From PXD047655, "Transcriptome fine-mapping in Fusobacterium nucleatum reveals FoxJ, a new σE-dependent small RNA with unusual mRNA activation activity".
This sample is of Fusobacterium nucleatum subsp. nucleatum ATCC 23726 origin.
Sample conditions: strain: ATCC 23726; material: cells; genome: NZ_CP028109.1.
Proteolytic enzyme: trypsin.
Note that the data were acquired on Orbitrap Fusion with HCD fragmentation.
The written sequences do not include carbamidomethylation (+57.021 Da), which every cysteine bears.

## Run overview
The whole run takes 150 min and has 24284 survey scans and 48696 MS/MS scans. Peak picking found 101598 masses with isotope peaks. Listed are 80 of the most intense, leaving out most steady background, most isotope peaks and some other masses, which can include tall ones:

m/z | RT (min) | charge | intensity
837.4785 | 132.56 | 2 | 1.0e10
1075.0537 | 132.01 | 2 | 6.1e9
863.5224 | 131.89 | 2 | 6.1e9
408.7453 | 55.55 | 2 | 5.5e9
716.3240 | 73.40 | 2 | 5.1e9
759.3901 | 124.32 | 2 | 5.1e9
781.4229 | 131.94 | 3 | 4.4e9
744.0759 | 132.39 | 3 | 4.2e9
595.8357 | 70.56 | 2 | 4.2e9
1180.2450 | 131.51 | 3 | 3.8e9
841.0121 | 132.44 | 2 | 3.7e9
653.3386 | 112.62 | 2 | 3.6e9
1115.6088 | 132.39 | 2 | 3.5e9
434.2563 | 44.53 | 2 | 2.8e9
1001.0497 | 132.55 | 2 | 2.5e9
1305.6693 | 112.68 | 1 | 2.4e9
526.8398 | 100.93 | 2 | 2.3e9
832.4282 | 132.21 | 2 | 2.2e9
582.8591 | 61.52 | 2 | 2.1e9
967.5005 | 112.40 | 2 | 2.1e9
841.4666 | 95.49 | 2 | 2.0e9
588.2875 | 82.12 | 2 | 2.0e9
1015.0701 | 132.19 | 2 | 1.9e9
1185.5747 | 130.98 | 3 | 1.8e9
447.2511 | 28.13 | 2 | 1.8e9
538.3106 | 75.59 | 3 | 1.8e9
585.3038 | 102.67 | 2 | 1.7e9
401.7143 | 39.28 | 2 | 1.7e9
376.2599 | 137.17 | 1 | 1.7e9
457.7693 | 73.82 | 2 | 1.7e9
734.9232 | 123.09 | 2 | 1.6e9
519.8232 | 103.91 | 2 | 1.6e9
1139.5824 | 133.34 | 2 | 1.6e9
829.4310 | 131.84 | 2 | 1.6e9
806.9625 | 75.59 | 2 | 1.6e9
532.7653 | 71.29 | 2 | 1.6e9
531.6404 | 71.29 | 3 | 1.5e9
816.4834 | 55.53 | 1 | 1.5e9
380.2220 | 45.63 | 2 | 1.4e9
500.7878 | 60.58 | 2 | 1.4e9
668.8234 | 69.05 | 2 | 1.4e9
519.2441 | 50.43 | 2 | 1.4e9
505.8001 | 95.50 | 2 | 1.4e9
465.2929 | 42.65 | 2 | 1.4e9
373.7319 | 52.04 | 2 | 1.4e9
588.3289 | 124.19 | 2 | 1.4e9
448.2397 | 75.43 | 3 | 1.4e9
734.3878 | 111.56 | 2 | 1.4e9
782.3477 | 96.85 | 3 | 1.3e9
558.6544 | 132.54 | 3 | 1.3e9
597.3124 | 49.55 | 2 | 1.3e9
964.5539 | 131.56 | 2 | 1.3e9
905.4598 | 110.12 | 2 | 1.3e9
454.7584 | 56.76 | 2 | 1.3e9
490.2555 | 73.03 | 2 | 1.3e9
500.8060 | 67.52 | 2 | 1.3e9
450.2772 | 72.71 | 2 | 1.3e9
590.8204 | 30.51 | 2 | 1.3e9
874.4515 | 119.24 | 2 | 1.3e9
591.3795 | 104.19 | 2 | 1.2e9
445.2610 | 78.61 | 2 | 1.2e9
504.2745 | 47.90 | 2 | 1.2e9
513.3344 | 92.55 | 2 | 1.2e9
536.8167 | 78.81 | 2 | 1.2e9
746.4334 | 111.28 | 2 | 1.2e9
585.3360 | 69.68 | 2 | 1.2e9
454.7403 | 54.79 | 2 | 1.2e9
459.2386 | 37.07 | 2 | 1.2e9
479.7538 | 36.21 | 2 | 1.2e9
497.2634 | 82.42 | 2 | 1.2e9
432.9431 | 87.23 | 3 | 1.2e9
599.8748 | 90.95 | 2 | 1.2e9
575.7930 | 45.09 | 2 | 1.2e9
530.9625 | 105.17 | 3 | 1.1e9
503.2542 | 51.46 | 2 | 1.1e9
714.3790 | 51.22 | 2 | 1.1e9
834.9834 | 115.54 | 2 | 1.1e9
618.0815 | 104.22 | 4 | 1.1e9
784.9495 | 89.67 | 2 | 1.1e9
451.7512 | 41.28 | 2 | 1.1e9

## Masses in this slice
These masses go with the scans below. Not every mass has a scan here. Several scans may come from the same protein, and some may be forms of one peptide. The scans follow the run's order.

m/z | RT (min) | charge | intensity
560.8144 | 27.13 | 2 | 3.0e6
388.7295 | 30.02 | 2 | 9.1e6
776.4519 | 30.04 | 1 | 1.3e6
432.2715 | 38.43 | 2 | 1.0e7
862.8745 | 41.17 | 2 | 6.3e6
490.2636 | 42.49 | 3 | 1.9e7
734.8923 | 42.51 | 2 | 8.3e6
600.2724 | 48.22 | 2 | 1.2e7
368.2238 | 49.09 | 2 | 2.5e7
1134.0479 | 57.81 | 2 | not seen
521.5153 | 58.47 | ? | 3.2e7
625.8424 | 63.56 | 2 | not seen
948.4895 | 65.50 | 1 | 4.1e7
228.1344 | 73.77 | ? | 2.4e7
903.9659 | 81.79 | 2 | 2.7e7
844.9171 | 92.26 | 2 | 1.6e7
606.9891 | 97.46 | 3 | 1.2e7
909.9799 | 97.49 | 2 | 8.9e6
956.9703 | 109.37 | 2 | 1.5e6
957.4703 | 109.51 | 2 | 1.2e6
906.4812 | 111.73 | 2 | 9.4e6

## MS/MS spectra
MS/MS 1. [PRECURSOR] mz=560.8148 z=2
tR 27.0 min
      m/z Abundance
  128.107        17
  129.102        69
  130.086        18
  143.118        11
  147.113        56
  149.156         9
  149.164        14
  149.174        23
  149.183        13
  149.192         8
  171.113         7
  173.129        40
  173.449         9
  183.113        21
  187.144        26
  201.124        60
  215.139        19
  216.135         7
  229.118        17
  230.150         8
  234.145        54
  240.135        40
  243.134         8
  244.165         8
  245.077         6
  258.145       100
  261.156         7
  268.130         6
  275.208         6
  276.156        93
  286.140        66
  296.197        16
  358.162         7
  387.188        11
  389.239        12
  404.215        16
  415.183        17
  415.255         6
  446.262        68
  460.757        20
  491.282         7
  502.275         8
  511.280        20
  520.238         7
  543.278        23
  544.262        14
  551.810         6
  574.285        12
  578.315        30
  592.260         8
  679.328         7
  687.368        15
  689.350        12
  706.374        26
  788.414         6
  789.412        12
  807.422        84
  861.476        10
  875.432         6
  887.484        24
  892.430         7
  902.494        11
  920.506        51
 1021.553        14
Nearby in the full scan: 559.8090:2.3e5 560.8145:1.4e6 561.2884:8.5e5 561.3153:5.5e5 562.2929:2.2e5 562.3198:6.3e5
Peptide: VTLTQSK[Methyl]DSK (prob. 0.75); else VTLTQSKD[Methyl]SK (prob. 0.10)
Fragment annotation under the best match:
* 258.145 = int. K[Methyl]D
* 807.422 = y7
* 129.102 = y1-H2O
* 201.124 = b2
* 147.113 = y1
* 234.145 = y2
* 920.506 = y8
* 173.129 = a2
* 578.315 = y5
* 706.374 = y6
* 187.144 = int. TL-CO
* 887.484 = b8
* 183.113 = b2-H2O
* 460.757 = y8²⁺
* 511.280 = y9²⁺
* 215.139 = int. TL
* 130.086 = y1-NH3
* 296.197 = b3-H2O
* 404.215 = y7²⁺
* 1021.553 = y9
* 789.412 = y7-H2O
* 689.350 = y6-NH3
* 902.494 = y8-H2O
* 230.150 = int. SK[Methyl]
* 502.275 = y9-H2O²⁺
* 491.282 = y4
* 216.135 = y2-H2O
* 551.810 = parent-H2O²⁺
* 415.255 = b4

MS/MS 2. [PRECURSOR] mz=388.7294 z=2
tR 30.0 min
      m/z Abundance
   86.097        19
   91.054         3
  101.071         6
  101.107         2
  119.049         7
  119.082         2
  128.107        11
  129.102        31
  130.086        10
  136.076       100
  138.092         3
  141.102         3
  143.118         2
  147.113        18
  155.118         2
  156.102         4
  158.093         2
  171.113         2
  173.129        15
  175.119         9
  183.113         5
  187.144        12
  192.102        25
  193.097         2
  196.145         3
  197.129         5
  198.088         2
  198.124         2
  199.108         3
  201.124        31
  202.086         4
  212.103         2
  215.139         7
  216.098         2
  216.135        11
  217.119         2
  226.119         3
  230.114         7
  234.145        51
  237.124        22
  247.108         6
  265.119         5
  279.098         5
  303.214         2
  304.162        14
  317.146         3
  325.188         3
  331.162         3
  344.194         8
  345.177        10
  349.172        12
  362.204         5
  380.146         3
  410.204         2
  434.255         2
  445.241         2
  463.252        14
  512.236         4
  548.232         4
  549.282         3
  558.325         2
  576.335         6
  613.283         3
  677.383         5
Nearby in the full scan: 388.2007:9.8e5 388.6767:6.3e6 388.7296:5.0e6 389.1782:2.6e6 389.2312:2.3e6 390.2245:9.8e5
Peptide: VTLTQSK (prob. 0.99)
Fragment annotation:
* 234.145 = y2
* 129.102 = y1-H2O
* 201.124 = b2
* 86.097 = L/I immonium
* 147.113 = y1
* 173.129 = a2
* 463.252 = y4
* 216.135 = y2-H2O
* 130.086 = y1-NH3
* 345.177 = y3-NH3
* 344.194 = y3-H2O
* 576.335 = y5
* 101.071 = Q immonium
* 677.383 = y6
* 183.113 = b2-H2O
* 362.204 = y3
* 317.146 = int. TQS
* 217.119 = y2-NH3
* 101.107 = K immonium
* 558.325 = y5-H2O
* 445.241 = y4-H2O

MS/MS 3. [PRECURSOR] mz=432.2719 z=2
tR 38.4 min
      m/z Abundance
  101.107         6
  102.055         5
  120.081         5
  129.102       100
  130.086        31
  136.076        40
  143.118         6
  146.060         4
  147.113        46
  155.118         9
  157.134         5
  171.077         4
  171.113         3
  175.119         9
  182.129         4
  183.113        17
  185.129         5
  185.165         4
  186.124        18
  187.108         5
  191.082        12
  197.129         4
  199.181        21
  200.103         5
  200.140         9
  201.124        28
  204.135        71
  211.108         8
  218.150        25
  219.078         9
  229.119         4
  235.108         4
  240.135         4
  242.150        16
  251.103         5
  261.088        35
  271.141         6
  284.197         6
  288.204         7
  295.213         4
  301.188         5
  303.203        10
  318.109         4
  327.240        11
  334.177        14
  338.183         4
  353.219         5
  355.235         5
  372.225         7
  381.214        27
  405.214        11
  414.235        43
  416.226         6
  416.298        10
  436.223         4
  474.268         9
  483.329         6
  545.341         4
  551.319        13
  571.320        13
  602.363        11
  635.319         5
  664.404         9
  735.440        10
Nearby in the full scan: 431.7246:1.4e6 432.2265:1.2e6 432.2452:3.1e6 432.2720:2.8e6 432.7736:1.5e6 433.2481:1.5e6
Peptide: KAIGIYAK (prob. 0.99)
Fragment annotation:
* 129.102 = y1-H2O
* 147.113 = y1
* 136.076 = Y immonium
* 130.086 = y1-NH3
* 201.124 = y2-NH3
* 381.214 = y3
* 218.150 = y2
* 183.113 = b2-NH3
* 242.150 = int. AIG
* 334.177 = int. GIY
* 551.319 = y5
* 405.214 = int. GIYA
* 735.440 = y7
* 200.140 = b2
* 664.404 = y6
* 284.197 = int. IGI
* 483.329 = b5
* 101.107 = a1
* 353.219 = b4-NH3
* 355.235 = int. AIGI
* 295.213 = b3-H2O
* 182.129 = b2-H2O

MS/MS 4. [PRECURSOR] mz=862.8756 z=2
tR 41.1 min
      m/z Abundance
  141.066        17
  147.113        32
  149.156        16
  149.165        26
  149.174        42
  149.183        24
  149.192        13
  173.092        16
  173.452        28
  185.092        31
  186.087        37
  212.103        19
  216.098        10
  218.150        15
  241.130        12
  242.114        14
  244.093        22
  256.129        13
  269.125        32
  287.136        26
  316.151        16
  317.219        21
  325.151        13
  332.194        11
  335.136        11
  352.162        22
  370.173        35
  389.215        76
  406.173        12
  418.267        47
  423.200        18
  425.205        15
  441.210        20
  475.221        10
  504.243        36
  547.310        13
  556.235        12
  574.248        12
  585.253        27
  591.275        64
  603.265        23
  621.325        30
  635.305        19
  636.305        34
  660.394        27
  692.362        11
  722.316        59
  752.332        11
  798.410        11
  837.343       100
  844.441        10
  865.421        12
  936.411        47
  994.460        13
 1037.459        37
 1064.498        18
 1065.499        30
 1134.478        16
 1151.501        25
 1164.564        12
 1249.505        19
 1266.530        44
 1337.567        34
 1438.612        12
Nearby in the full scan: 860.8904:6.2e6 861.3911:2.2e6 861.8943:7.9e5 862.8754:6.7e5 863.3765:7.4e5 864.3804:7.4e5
Peptide: GGATTADNTVDMSDGNAK (prob. 0.99)
Fragment annotation:
* 837.343 = y8
* 389.215 = y4
* 591.275 = y6
* 722.316 = y7
* 936.411 = y9
* 1266.530 = y12
* 1037.459 = y10
* 186.087 = b3
* 504.243 = y5
* 370.173 = b5-H2O
* 1337.567 = y13
* 269.125 = b4-H2O
* 147.113 = y1
* 287.136 = b4
* 1151.501 = y11
* 441.210 = b6-H2O
* 1249.505 = y12-NH3
* 173.092 = int. AT
* 1134.478 = b12
* 316.151 = int. TVD
* 218.150 = y2
* 1438.612 = y14
* 556.235 = b7-H2O
* 574.248 = b7
* 332.194 = y3
* 216.098 = int. NT

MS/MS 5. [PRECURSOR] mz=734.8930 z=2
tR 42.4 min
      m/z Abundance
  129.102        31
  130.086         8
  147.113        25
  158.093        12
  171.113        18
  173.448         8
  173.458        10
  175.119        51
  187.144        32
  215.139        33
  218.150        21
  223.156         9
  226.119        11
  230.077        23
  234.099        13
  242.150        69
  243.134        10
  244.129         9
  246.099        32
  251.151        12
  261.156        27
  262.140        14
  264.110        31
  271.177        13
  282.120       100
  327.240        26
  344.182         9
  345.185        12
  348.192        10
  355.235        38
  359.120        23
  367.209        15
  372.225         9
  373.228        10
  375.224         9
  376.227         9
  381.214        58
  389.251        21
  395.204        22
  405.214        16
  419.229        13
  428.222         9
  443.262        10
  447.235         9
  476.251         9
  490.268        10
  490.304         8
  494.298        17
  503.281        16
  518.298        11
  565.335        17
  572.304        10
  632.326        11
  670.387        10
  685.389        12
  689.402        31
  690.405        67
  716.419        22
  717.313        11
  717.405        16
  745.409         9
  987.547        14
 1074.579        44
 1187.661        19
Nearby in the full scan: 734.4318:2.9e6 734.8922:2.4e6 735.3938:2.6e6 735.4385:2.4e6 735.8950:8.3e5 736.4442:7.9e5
Peptide: GSHLSGGKLELENK (prob. 0.99)
Fragment annotation:
* 282.120 = b3
* 1074.579 = y10
* 264.110 = b3-H2O
* 129.102 = y1-H2O
* 261.156 = y2
* 147.113 = y1
* 395.204 = b4
* 1187.661 = y11
* 503.281 = y4
* 367.209 = a4
* 987.547 = y9
* 419.229 = b9²⁺
* 632.326 = y5
* 244.129 = y2-NH3
* 745.409 = y6
* 130.086 = y1-NH3

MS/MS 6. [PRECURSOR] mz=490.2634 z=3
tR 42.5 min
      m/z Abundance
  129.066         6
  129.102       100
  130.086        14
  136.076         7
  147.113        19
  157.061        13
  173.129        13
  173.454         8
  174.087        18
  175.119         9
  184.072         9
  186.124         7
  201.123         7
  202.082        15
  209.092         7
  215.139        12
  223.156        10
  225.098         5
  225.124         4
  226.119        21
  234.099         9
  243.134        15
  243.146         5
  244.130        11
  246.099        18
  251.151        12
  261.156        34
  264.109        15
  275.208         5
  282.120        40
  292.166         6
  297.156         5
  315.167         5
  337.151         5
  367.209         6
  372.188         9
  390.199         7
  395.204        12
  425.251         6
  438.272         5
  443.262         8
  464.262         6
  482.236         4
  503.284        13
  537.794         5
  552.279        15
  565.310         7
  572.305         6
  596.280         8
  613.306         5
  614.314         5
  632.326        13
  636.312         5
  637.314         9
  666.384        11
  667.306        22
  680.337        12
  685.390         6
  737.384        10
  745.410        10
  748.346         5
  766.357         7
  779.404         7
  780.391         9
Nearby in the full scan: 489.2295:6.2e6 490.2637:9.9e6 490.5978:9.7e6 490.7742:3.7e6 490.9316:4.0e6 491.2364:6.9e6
Same neutral mass as scan 5, in a different charge state and at about the same time. Recurring here: scan 5's b3, b4, y1, y2, y4, y5 and y6.
Peptide: GSHLSGGKLELENK (prob. 0.99)
Fragment annotation:
* 129.102 = y1-H2O
* 282.120 = b3
* 261.156 = y2
* 147.113 = y1
* 264.109 = b3-H2O
* 202.082 = int. SGG
* 130.086 = y1-NH3
* 503.284 = y4
* 632.326 = y5
* 395.204 = b4
* 244.130 = y2-NH3
* 745.410 = y6
* 184.072 = int. SGG-H2O
* 372.188 = y3-H2O
* 596.280 = b7
* 390.199 = y3
* 367.209 = a4
* 614.314 = y5-H2O
* 315.167 = int. LSGG
* 243.146 = y2-H2O
* 537.794 = y10²⁺
* 482.236 = b5

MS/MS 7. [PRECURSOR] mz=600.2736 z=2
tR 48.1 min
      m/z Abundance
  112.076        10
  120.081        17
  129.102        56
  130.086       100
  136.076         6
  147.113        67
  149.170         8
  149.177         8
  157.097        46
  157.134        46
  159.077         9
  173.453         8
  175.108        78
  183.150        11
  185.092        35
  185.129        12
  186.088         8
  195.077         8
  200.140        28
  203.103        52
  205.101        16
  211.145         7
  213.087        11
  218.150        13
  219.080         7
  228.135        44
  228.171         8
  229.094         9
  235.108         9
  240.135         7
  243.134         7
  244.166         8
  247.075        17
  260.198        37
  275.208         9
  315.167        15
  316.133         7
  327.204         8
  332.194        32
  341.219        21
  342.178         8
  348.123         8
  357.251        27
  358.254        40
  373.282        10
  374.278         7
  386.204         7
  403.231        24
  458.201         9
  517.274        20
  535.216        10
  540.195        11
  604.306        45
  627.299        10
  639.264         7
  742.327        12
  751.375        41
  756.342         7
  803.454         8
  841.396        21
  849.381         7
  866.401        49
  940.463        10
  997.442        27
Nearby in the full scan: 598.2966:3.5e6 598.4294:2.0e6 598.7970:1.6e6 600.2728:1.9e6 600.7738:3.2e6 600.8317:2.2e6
Peptide: TTMDFSNANAK (prob. 0.99)
Fragment annotation:
* 130.086 = y1-NH3
* 175.108 = a2
* 147.113 = y1
* 129.102 = y1-H2O
* 203.103 = b2
* 866.401 = y8
* 604.306 = y6
* 751.375 = y7
* 185.092 = b2-H2O
* 332.194 = y3
* 200.140 = y2-H2O
* 997.442 = y9
* 403.231 = y4
* 517.274 = y5
* 120.081 = F immonium
* 247.075 = int. MD
* 315.167 = y3-NH3
* 218.150 = y2
* 235.108 = int. FS
* 186.088 = int. NA
* 348.123 = int. TMD
* 386.204 = y4-NH3
* 219.080 = int. MD-CO
* 849.381 = y8-NH3
* 316.133 = b3-H2O

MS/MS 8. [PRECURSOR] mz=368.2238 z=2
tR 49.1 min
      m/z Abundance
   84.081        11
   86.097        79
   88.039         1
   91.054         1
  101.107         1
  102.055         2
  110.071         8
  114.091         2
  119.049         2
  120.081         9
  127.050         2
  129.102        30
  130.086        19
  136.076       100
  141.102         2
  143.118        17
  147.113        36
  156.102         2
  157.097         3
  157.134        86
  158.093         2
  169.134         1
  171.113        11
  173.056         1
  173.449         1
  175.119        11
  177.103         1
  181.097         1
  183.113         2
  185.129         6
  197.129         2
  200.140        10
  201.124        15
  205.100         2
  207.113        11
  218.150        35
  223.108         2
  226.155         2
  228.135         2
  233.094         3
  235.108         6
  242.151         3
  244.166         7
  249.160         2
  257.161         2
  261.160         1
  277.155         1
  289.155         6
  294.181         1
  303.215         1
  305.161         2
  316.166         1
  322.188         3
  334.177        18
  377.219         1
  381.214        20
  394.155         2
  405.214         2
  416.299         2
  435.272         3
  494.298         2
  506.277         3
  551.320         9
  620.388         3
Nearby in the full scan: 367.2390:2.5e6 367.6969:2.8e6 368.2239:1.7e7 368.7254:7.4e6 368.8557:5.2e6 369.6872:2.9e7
Peptide: AIGIYAK (prob. 0.50); else ALGIYAK (prob. 0.15)
Fragment annotation under the best match:
* 136.076 = Y immonium
* 157.134 = a2
* 86.097 = L/I immonium
* 147.113 = y1
* 218.150 = y2
* 129.102 = y1-H2O
* 381.214 = y3
* 130.086 = y1-NH3
* 334.177 = int. GIY
* 143.118 = int. IG-CO
* 201.124 = y2-NH3
* 207.113 = int. YA-CO
* 84.081 = K-NH3 immonium
* 171.113 = int. IG
* 200.140 = y2-H2O
* 551.320 = y5
* 185.129 = b2
* 235.108 = int. YA
* 242.151 = b3
* 494.298 = y4
* 405.214 = int. GIYA
* 249.160 = int. IY-CO
* 101.107 = K immonium
* 277.155 = int. IY

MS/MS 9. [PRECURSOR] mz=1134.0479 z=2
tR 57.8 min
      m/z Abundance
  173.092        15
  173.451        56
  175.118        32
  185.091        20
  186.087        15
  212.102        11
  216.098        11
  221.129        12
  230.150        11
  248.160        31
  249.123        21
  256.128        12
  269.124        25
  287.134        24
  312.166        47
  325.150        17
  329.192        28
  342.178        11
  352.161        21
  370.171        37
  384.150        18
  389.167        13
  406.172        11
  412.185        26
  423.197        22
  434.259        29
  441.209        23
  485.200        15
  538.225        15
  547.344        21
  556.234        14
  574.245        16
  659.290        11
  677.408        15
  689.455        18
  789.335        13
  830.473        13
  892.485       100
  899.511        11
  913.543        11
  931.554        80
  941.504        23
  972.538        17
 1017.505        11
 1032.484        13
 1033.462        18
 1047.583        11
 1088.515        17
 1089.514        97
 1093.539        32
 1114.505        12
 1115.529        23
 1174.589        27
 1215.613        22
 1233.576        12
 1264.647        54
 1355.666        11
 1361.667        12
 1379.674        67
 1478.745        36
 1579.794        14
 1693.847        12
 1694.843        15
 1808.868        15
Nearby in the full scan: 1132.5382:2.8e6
Compared with scan 4, the neutral mass is about 542.34 Da heavier. Shared peaks include scan 4's b3, b4 and b7. Shifted by that mass: scan 4's y1 to 689.455 (y6 here), y4 to 931.554 (y9 here), y7 to 1264.647 (y12 here), y8 to 1379.674 (y13 here), y9 to 1478.745 (y14 here).
Peptide: GGATTADNTVDMSDGNAK[Methyl]ISVTK (prob. 0.90)
Fragment annotation:
* 931.554 = y9
* 1379.674 = y13
* 1264.647 = y12
* 370.171 = b5-H2O
* 1478.745 = y14
* 248.160 = y2
* 434.259 = y4
* 269.124 = b4-H2O
* 287.134 = b4
* 441.209 = b6-H2O
* 547.344 = y5
* 689.455 = y6
* 574.245 = b7
* 186.087 = b3
* 1694.843 = y16 iso1
* 1808.868 = y17
* 556.234 = b7-H2O
* 1579.794 = y15
* 389.167 = int. TTAD
* 789.335 = b9
* 1361.667 = y13-H2O
* 1693.847 = y16
* 230.150 = y2-H2O
* 913.543 = y9-H2O

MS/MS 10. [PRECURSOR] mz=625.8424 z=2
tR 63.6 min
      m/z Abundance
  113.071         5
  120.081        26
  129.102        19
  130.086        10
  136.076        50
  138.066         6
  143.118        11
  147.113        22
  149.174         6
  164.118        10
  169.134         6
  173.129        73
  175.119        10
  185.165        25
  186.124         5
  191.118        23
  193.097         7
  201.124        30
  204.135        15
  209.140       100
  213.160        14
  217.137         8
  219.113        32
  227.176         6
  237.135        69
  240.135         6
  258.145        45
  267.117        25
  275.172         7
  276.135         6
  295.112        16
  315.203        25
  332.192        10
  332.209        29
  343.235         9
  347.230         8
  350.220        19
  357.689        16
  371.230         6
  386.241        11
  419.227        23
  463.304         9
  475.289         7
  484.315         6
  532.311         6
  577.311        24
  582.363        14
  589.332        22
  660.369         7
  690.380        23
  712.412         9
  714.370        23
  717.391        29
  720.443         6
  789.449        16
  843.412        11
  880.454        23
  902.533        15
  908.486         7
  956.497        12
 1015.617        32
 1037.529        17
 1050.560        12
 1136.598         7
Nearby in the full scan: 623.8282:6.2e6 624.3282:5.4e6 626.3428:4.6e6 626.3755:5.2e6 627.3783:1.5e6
Peptide: SIGLYGANGATVK (prob. 0.99)
Fragment annotation:
* 173.129 = a2
* 136.076 = Y immonium
* 258.145 = b3
* 201.124 = b2
* 717.391 = y8
* 880.454 = y9
* 589.332 = y6
* 147.113 = y1
* 129.102 = y1-H2O
* 1050.560 = y11
* 130.086 = y1-NH3
* 343.235 = a4
* 347.230 = y3
* 475.289 = y5
* 660.369 = y7
* 371.230 = b4
* 240.135 = b3-H2O
Probable second peptide in the scan: HVIIVTGLSGAGK/2 at m/z 626.38, with y2 204.135, b2 237.135, y3 275.172, y4 332.192, b3 350.220, y5 419.227, b4 463.304, y6 532.311, y8 690.380, b7 720.443, y9 789.449, y10 902.533, y11 1015.617

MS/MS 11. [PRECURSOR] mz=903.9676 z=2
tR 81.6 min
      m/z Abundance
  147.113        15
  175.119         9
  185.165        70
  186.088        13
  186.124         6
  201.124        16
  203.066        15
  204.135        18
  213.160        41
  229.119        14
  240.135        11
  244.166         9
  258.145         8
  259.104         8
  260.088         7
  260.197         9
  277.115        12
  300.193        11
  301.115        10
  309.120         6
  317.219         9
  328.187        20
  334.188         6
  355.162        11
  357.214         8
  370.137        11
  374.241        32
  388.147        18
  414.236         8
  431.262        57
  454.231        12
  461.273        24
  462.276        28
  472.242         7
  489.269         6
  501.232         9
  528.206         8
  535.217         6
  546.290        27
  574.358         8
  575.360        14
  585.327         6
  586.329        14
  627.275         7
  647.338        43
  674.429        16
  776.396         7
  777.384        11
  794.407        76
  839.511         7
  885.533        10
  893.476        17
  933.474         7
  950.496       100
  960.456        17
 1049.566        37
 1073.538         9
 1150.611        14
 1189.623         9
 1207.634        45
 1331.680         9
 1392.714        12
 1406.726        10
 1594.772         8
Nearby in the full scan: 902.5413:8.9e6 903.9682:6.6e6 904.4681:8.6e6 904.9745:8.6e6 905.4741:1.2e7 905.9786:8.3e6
Peptide: VLSDGQGTVGVFTDGNLK (prob. 0.99)
Fragment annotation:
* 950.496 = y9
* 794.407 = y7
* 185.165 = a2
* 431.262 = y4
* 1207.634 = y12
* 647.338 = y6
* 213.160 = b2
* 1049.566 = y10
* 374.241 = y3
* 546.290 = y5
* 388.147 = int. SDGQ
* 893.476 = y8
* 201.124 = int. LS
* 147.113 = y1
* 203.066 = int. SD
* 1150.611 = y11
* 186.088 = int. GQ
* 454.231 = b5-H2O
* 1392.714 = y14
* 240.135 = int. GTV-H2O
* 300.193 = b3
* 777.384 = y7-NH3
* 301.115 = int. DGQ
* 260.197 = y2
* 1189.623 = y12-H2O
* 1594.772 = y16
* 414.236 = y4-NH3
* 357.214 = y3-NH3
* 258.145 = int. GTV
* 472.242 = b5
* 776.396 = y7-H2O
* 260.088 = int. SDG
* 933.474 = y9-NH3

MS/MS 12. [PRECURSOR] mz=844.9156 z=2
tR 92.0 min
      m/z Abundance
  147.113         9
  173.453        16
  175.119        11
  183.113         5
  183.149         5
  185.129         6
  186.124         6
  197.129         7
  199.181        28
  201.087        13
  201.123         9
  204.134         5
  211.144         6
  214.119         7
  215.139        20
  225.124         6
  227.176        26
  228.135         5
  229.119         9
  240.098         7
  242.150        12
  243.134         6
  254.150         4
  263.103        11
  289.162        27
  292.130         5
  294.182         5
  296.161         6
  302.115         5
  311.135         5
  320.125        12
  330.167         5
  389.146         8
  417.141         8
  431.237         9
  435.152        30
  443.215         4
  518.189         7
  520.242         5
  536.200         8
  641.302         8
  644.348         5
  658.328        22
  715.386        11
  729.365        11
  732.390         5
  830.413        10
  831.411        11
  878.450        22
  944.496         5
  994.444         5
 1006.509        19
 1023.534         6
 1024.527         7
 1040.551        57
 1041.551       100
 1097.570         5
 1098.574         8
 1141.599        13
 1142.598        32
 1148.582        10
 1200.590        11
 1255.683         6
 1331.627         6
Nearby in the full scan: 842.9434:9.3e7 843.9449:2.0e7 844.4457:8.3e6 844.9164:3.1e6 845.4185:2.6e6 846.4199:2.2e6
Peptide: N[Deamidated]GFDITPLTAPTGNNR (prob. 0.98)
Fragment annotation:
* 1040.551 = y10
* 435.152 = b4
* 289.162 = y2
* 658.328 = y6
* 1141.599 = y11
* 320.125 = b3
* 729.365 = y7
* 175.119 = y1
* 830.413 = y8
* 417.141 = b4-H2O
* 641.302 = y6-NH3
* 330.167 = int. DIT
* 302.115 = b3-H2O
* 292.130 = a3

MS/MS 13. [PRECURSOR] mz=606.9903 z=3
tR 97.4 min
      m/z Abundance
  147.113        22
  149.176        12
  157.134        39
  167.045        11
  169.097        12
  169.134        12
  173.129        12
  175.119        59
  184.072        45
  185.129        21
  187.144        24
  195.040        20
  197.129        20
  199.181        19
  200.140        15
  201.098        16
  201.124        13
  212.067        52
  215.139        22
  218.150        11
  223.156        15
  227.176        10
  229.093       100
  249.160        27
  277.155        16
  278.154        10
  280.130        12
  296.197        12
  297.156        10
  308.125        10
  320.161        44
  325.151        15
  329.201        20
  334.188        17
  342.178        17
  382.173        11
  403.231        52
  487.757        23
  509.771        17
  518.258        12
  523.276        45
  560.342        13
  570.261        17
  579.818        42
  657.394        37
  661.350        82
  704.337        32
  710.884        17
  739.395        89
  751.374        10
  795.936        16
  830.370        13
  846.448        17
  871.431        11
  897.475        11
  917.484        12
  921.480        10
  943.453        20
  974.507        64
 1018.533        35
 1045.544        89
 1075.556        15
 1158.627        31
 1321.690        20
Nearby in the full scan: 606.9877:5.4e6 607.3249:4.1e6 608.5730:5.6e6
Peptide: NNIGVYLAGAK[Methyl]WDIDR (prob. 0.90)
Fragment annotation:
* 229.093 = b2
* 1045.544 = y9
* 739.395 = y13²⁺
* 661.350 = y11²⁺
* 974.507 = y8
* 175.119 = y1
* 212.067 = b2-NH3
* 403.231 = y3
* 523.276 = y9²⁺
* 320.161 = int. GVY
* 579.818 = y10²⁺
* 157.134 = int. LA-CO
* 704.337 = y5
* 1158.627 = y10
* 249.160 = int. YL-CO
* 487.757 = y8²⁺
* 185.129 = int. LA
* 1321.690 = y11
* 329.201 = int. K[Methyl]W
* 846.448 = y6
* 710.884 = y12²⁺
* 342.178 = b3
* 795.936 = y14²⁺
* 277.155 = int. YL
* 201.098 = a2
* 325.151 = b3-NH3
* 917.484 = y7
* 518.258 = y4
* 382.173 = b4-NH3

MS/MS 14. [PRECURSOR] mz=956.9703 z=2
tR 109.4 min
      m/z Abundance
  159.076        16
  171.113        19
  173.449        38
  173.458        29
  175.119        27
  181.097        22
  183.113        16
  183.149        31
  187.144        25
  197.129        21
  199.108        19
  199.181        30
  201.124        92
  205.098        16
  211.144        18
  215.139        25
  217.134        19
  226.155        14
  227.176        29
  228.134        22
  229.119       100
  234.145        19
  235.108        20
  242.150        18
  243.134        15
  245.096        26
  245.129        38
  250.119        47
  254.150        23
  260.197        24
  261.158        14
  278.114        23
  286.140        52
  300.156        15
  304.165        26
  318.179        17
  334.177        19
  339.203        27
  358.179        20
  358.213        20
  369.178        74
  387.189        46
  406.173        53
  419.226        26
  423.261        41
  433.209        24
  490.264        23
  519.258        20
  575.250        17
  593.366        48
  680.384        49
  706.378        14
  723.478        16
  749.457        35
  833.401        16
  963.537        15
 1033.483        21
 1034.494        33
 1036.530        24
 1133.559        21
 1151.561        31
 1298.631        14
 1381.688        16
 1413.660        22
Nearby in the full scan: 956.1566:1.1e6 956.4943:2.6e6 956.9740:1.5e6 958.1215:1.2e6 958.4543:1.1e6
Peptide: DLGTIDFN[Deamidated]GDDGVGIYLK (prob. 0.90)
Fragment annotation:
* 229.119 = b2
* 201.124 = a2
* 369.178 = b4-H2O
* 286.140 = b3
* 593.366 = y5
* 387.189 = b4
* 423.261 = y3
* 749.457 = y7
* 1151.561 = y11
* 260.197 = y2
* 1036.530 = y10
* 490.264 = y9²⁺
* 1413.660 = y13
* 1133.559 = y11-H2O
* 334.177 = int. GIY
* 1298.631 = y12

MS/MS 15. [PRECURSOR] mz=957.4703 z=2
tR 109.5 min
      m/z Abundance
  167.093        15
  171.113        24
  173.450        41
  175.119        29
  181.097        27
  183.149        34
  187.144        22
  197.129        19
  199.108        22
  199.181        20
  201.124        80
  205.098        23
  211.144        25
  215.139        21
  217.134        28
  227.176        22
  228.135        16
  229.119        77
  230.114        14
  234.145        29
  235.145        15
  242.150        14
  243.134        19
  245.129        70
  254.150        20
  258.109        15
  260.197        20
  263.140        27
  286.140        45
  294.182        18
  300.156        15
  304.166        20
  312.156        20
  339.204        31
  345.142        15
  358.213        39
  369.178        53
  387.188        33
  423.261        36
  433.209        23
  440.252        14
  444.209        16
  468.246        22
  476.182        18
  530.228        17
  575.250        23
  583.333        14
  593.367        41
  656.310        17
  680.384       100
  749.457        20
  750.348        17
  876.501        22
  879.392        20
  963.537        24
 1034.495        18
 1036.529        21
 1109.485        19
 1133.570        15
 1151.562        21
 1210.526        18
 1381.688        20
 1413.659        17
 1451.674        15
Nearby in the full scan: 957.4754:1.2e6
Peptide: DLGTIDFN[Deamidated]GDDGVGIYLK via the M+1 peak (prob. 0.90)
Fragment annotation:
* 201.124 = a2
* 229.119 = b2
* 369.178 = b4-H2O
* 286.140 = b3
* 593.367 = y5
* 423.261 = y3
* 387.188 = b4
* 1151.562 = y11
* 1036.529 = y10
* 260.197 = y2
* 749.457 = y7
* 1413.659 = y13

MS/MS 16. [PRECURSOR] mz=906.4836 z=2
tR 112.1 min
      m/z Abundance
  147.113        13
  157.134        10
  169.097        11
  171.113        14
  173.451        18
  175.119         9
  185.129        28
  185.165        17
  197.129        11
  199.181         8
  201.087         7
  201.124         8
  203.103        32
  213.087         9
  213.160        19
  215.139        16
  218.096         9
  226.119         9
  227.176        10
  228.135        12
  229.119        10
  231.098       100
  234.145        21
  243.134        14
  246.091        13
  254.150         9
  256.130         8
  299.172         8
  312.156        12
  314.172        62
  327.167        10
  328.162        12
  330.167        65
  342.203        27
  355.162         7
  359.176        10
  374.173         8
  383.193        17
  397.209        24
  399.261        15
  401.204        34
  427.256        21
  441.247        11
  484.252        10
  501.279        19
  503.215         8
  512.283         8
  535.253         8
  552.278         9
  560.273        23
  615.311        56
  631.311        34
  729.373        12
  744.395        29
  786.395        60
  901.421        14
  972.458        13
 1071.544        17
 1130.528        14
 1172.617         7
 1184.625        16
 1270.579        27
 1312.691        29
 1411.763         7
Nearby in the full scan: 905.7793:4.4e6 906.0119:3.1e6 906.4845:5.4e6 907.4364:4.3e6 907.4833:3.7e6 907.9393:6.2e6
Peptide: TEVAVGALNNVIAYYSK (prob. 0.99)
Fragment annotation:
* 231.098 = b2
* 330.167 = b3
* 401.204 = b4
* 631.311 = y5
* 203.103 = a2
* 1312.691 = y12
* 744.395 = y6
* 397.209 = y3
* 560.273 = y4
* 234.145 = y2
* 383.193 = b4-H2O
* 1071.544 = y9
* 1184.625 = y10
* 147.113 = y1
* 312.156 = b3-H2O
* 328.162 = int. NNV
* 228.135 = int. AVG
* 441.247 = int. LNNV
* 213.087 = b2-H2O
* 299.172 = int. ALN
* 1411.763 = y13

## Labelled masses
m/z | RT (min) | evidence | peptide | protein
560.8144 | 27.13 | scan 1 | VTLTQSK[Methyl]DSK (site uncertain) | Outer membrane autotransporter barrel domain protein (D5REK4)
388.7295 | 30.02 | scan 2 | VTLTQSK | Outer membrane autotransporter barrel domain protein (D5REK4)
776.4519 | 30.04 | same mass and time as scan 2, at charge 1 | VTLTQSK | Outer membrane autotransporter barrel domain protein (D5REK4)
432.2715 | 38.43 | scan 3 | KAIGIYAK | Outer membrane autotransporter barrel domain protein (D5REK4)
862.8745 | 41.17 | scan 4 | GGATTADNTVDMSDGNAK | Outer membrane autotransporter barrel domain protein (D5REK4)
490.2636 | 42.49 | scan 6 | GSHLSGGKLELENK | Outer membrane autotransporter barrel domain protein (D5REK4)
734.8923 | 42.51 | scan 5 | GSHLSGGKLELENK | Outer membrane autotransporter barrel domain protein (D5REK4)
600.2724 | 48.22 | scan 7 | TTMDFSNANAK | Outer membrane autotransporter barrel domain protein (D5REK4)
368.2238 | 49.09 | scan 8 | AIGIYAK (only a guess) | Outer membrane autotransporter barrel domain protein (D5REK4), if the peptide is right
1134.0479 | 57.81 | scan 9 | GGATTADNTVDMSDGNAK[Methyl]ISVTK | Outer membrane autotransporter barrel domain protein (D5REK4)
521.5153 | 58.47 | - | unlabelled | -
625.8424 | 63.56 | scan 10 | SIGLYGANGATVK | Outer membrane autotransporter barrel domain protein (D5REK4)
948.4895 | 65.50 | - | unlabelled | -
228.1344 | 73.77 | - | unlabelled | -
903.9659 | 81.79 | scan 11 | VLSDGQGTVGVFTDGNLK | Outer membrane autotransporter barrel domain protein (D5REK4)
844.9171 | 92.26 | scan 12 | N[Deamidated]GFDITPLTAPTGNNR | Outer membrane autotransporter barrel domain protein (D5REK4)
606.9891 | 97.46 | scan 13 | NNIGVYLAGAK[Methyl]WDIDR | Outer membrane autotransporter barrel domain protein (D5REK4)
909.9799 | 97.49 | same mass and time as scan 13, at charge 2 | NNIGVYLAGAK[Methyl]WDIDR | Outer membrane autotransporter barrel domain protein (D5REK4)
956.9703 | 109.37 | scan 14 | DLGTIDFN[Deamidated]GDDGVGIYLK | Outer membrane autotransporter barrel domain protein (D5REK4)
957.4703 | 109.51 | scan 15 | DLGTIDFN[Deamidated]GDDGVGIYLK via the M+1 peak | Outer membrane autotransporter barrel domain protein (D5REK4)
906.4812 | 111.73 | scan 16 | TEVAVGALNNVIAYYSK | Outer membrane autotransporter barrel domain protein (D5REK4)

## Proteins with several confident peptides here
- Scans 1, 2, 3, 4, 5, 6, 7, 9, 10, 11, 12, 13, 14, 15 and 16: 13 peptides of Outer membrane autotransporter barrel domain protein (HMPREF0397_1639, D5REK4). These scans cover residues 1221-1238, 1249-1258, 1275-1291, 1383-1395, 1398-1424, 1451-1466, 1478-1508, 1523-1540 and 1586-1599 of its 3461 residues. Scan 8 may belong here too.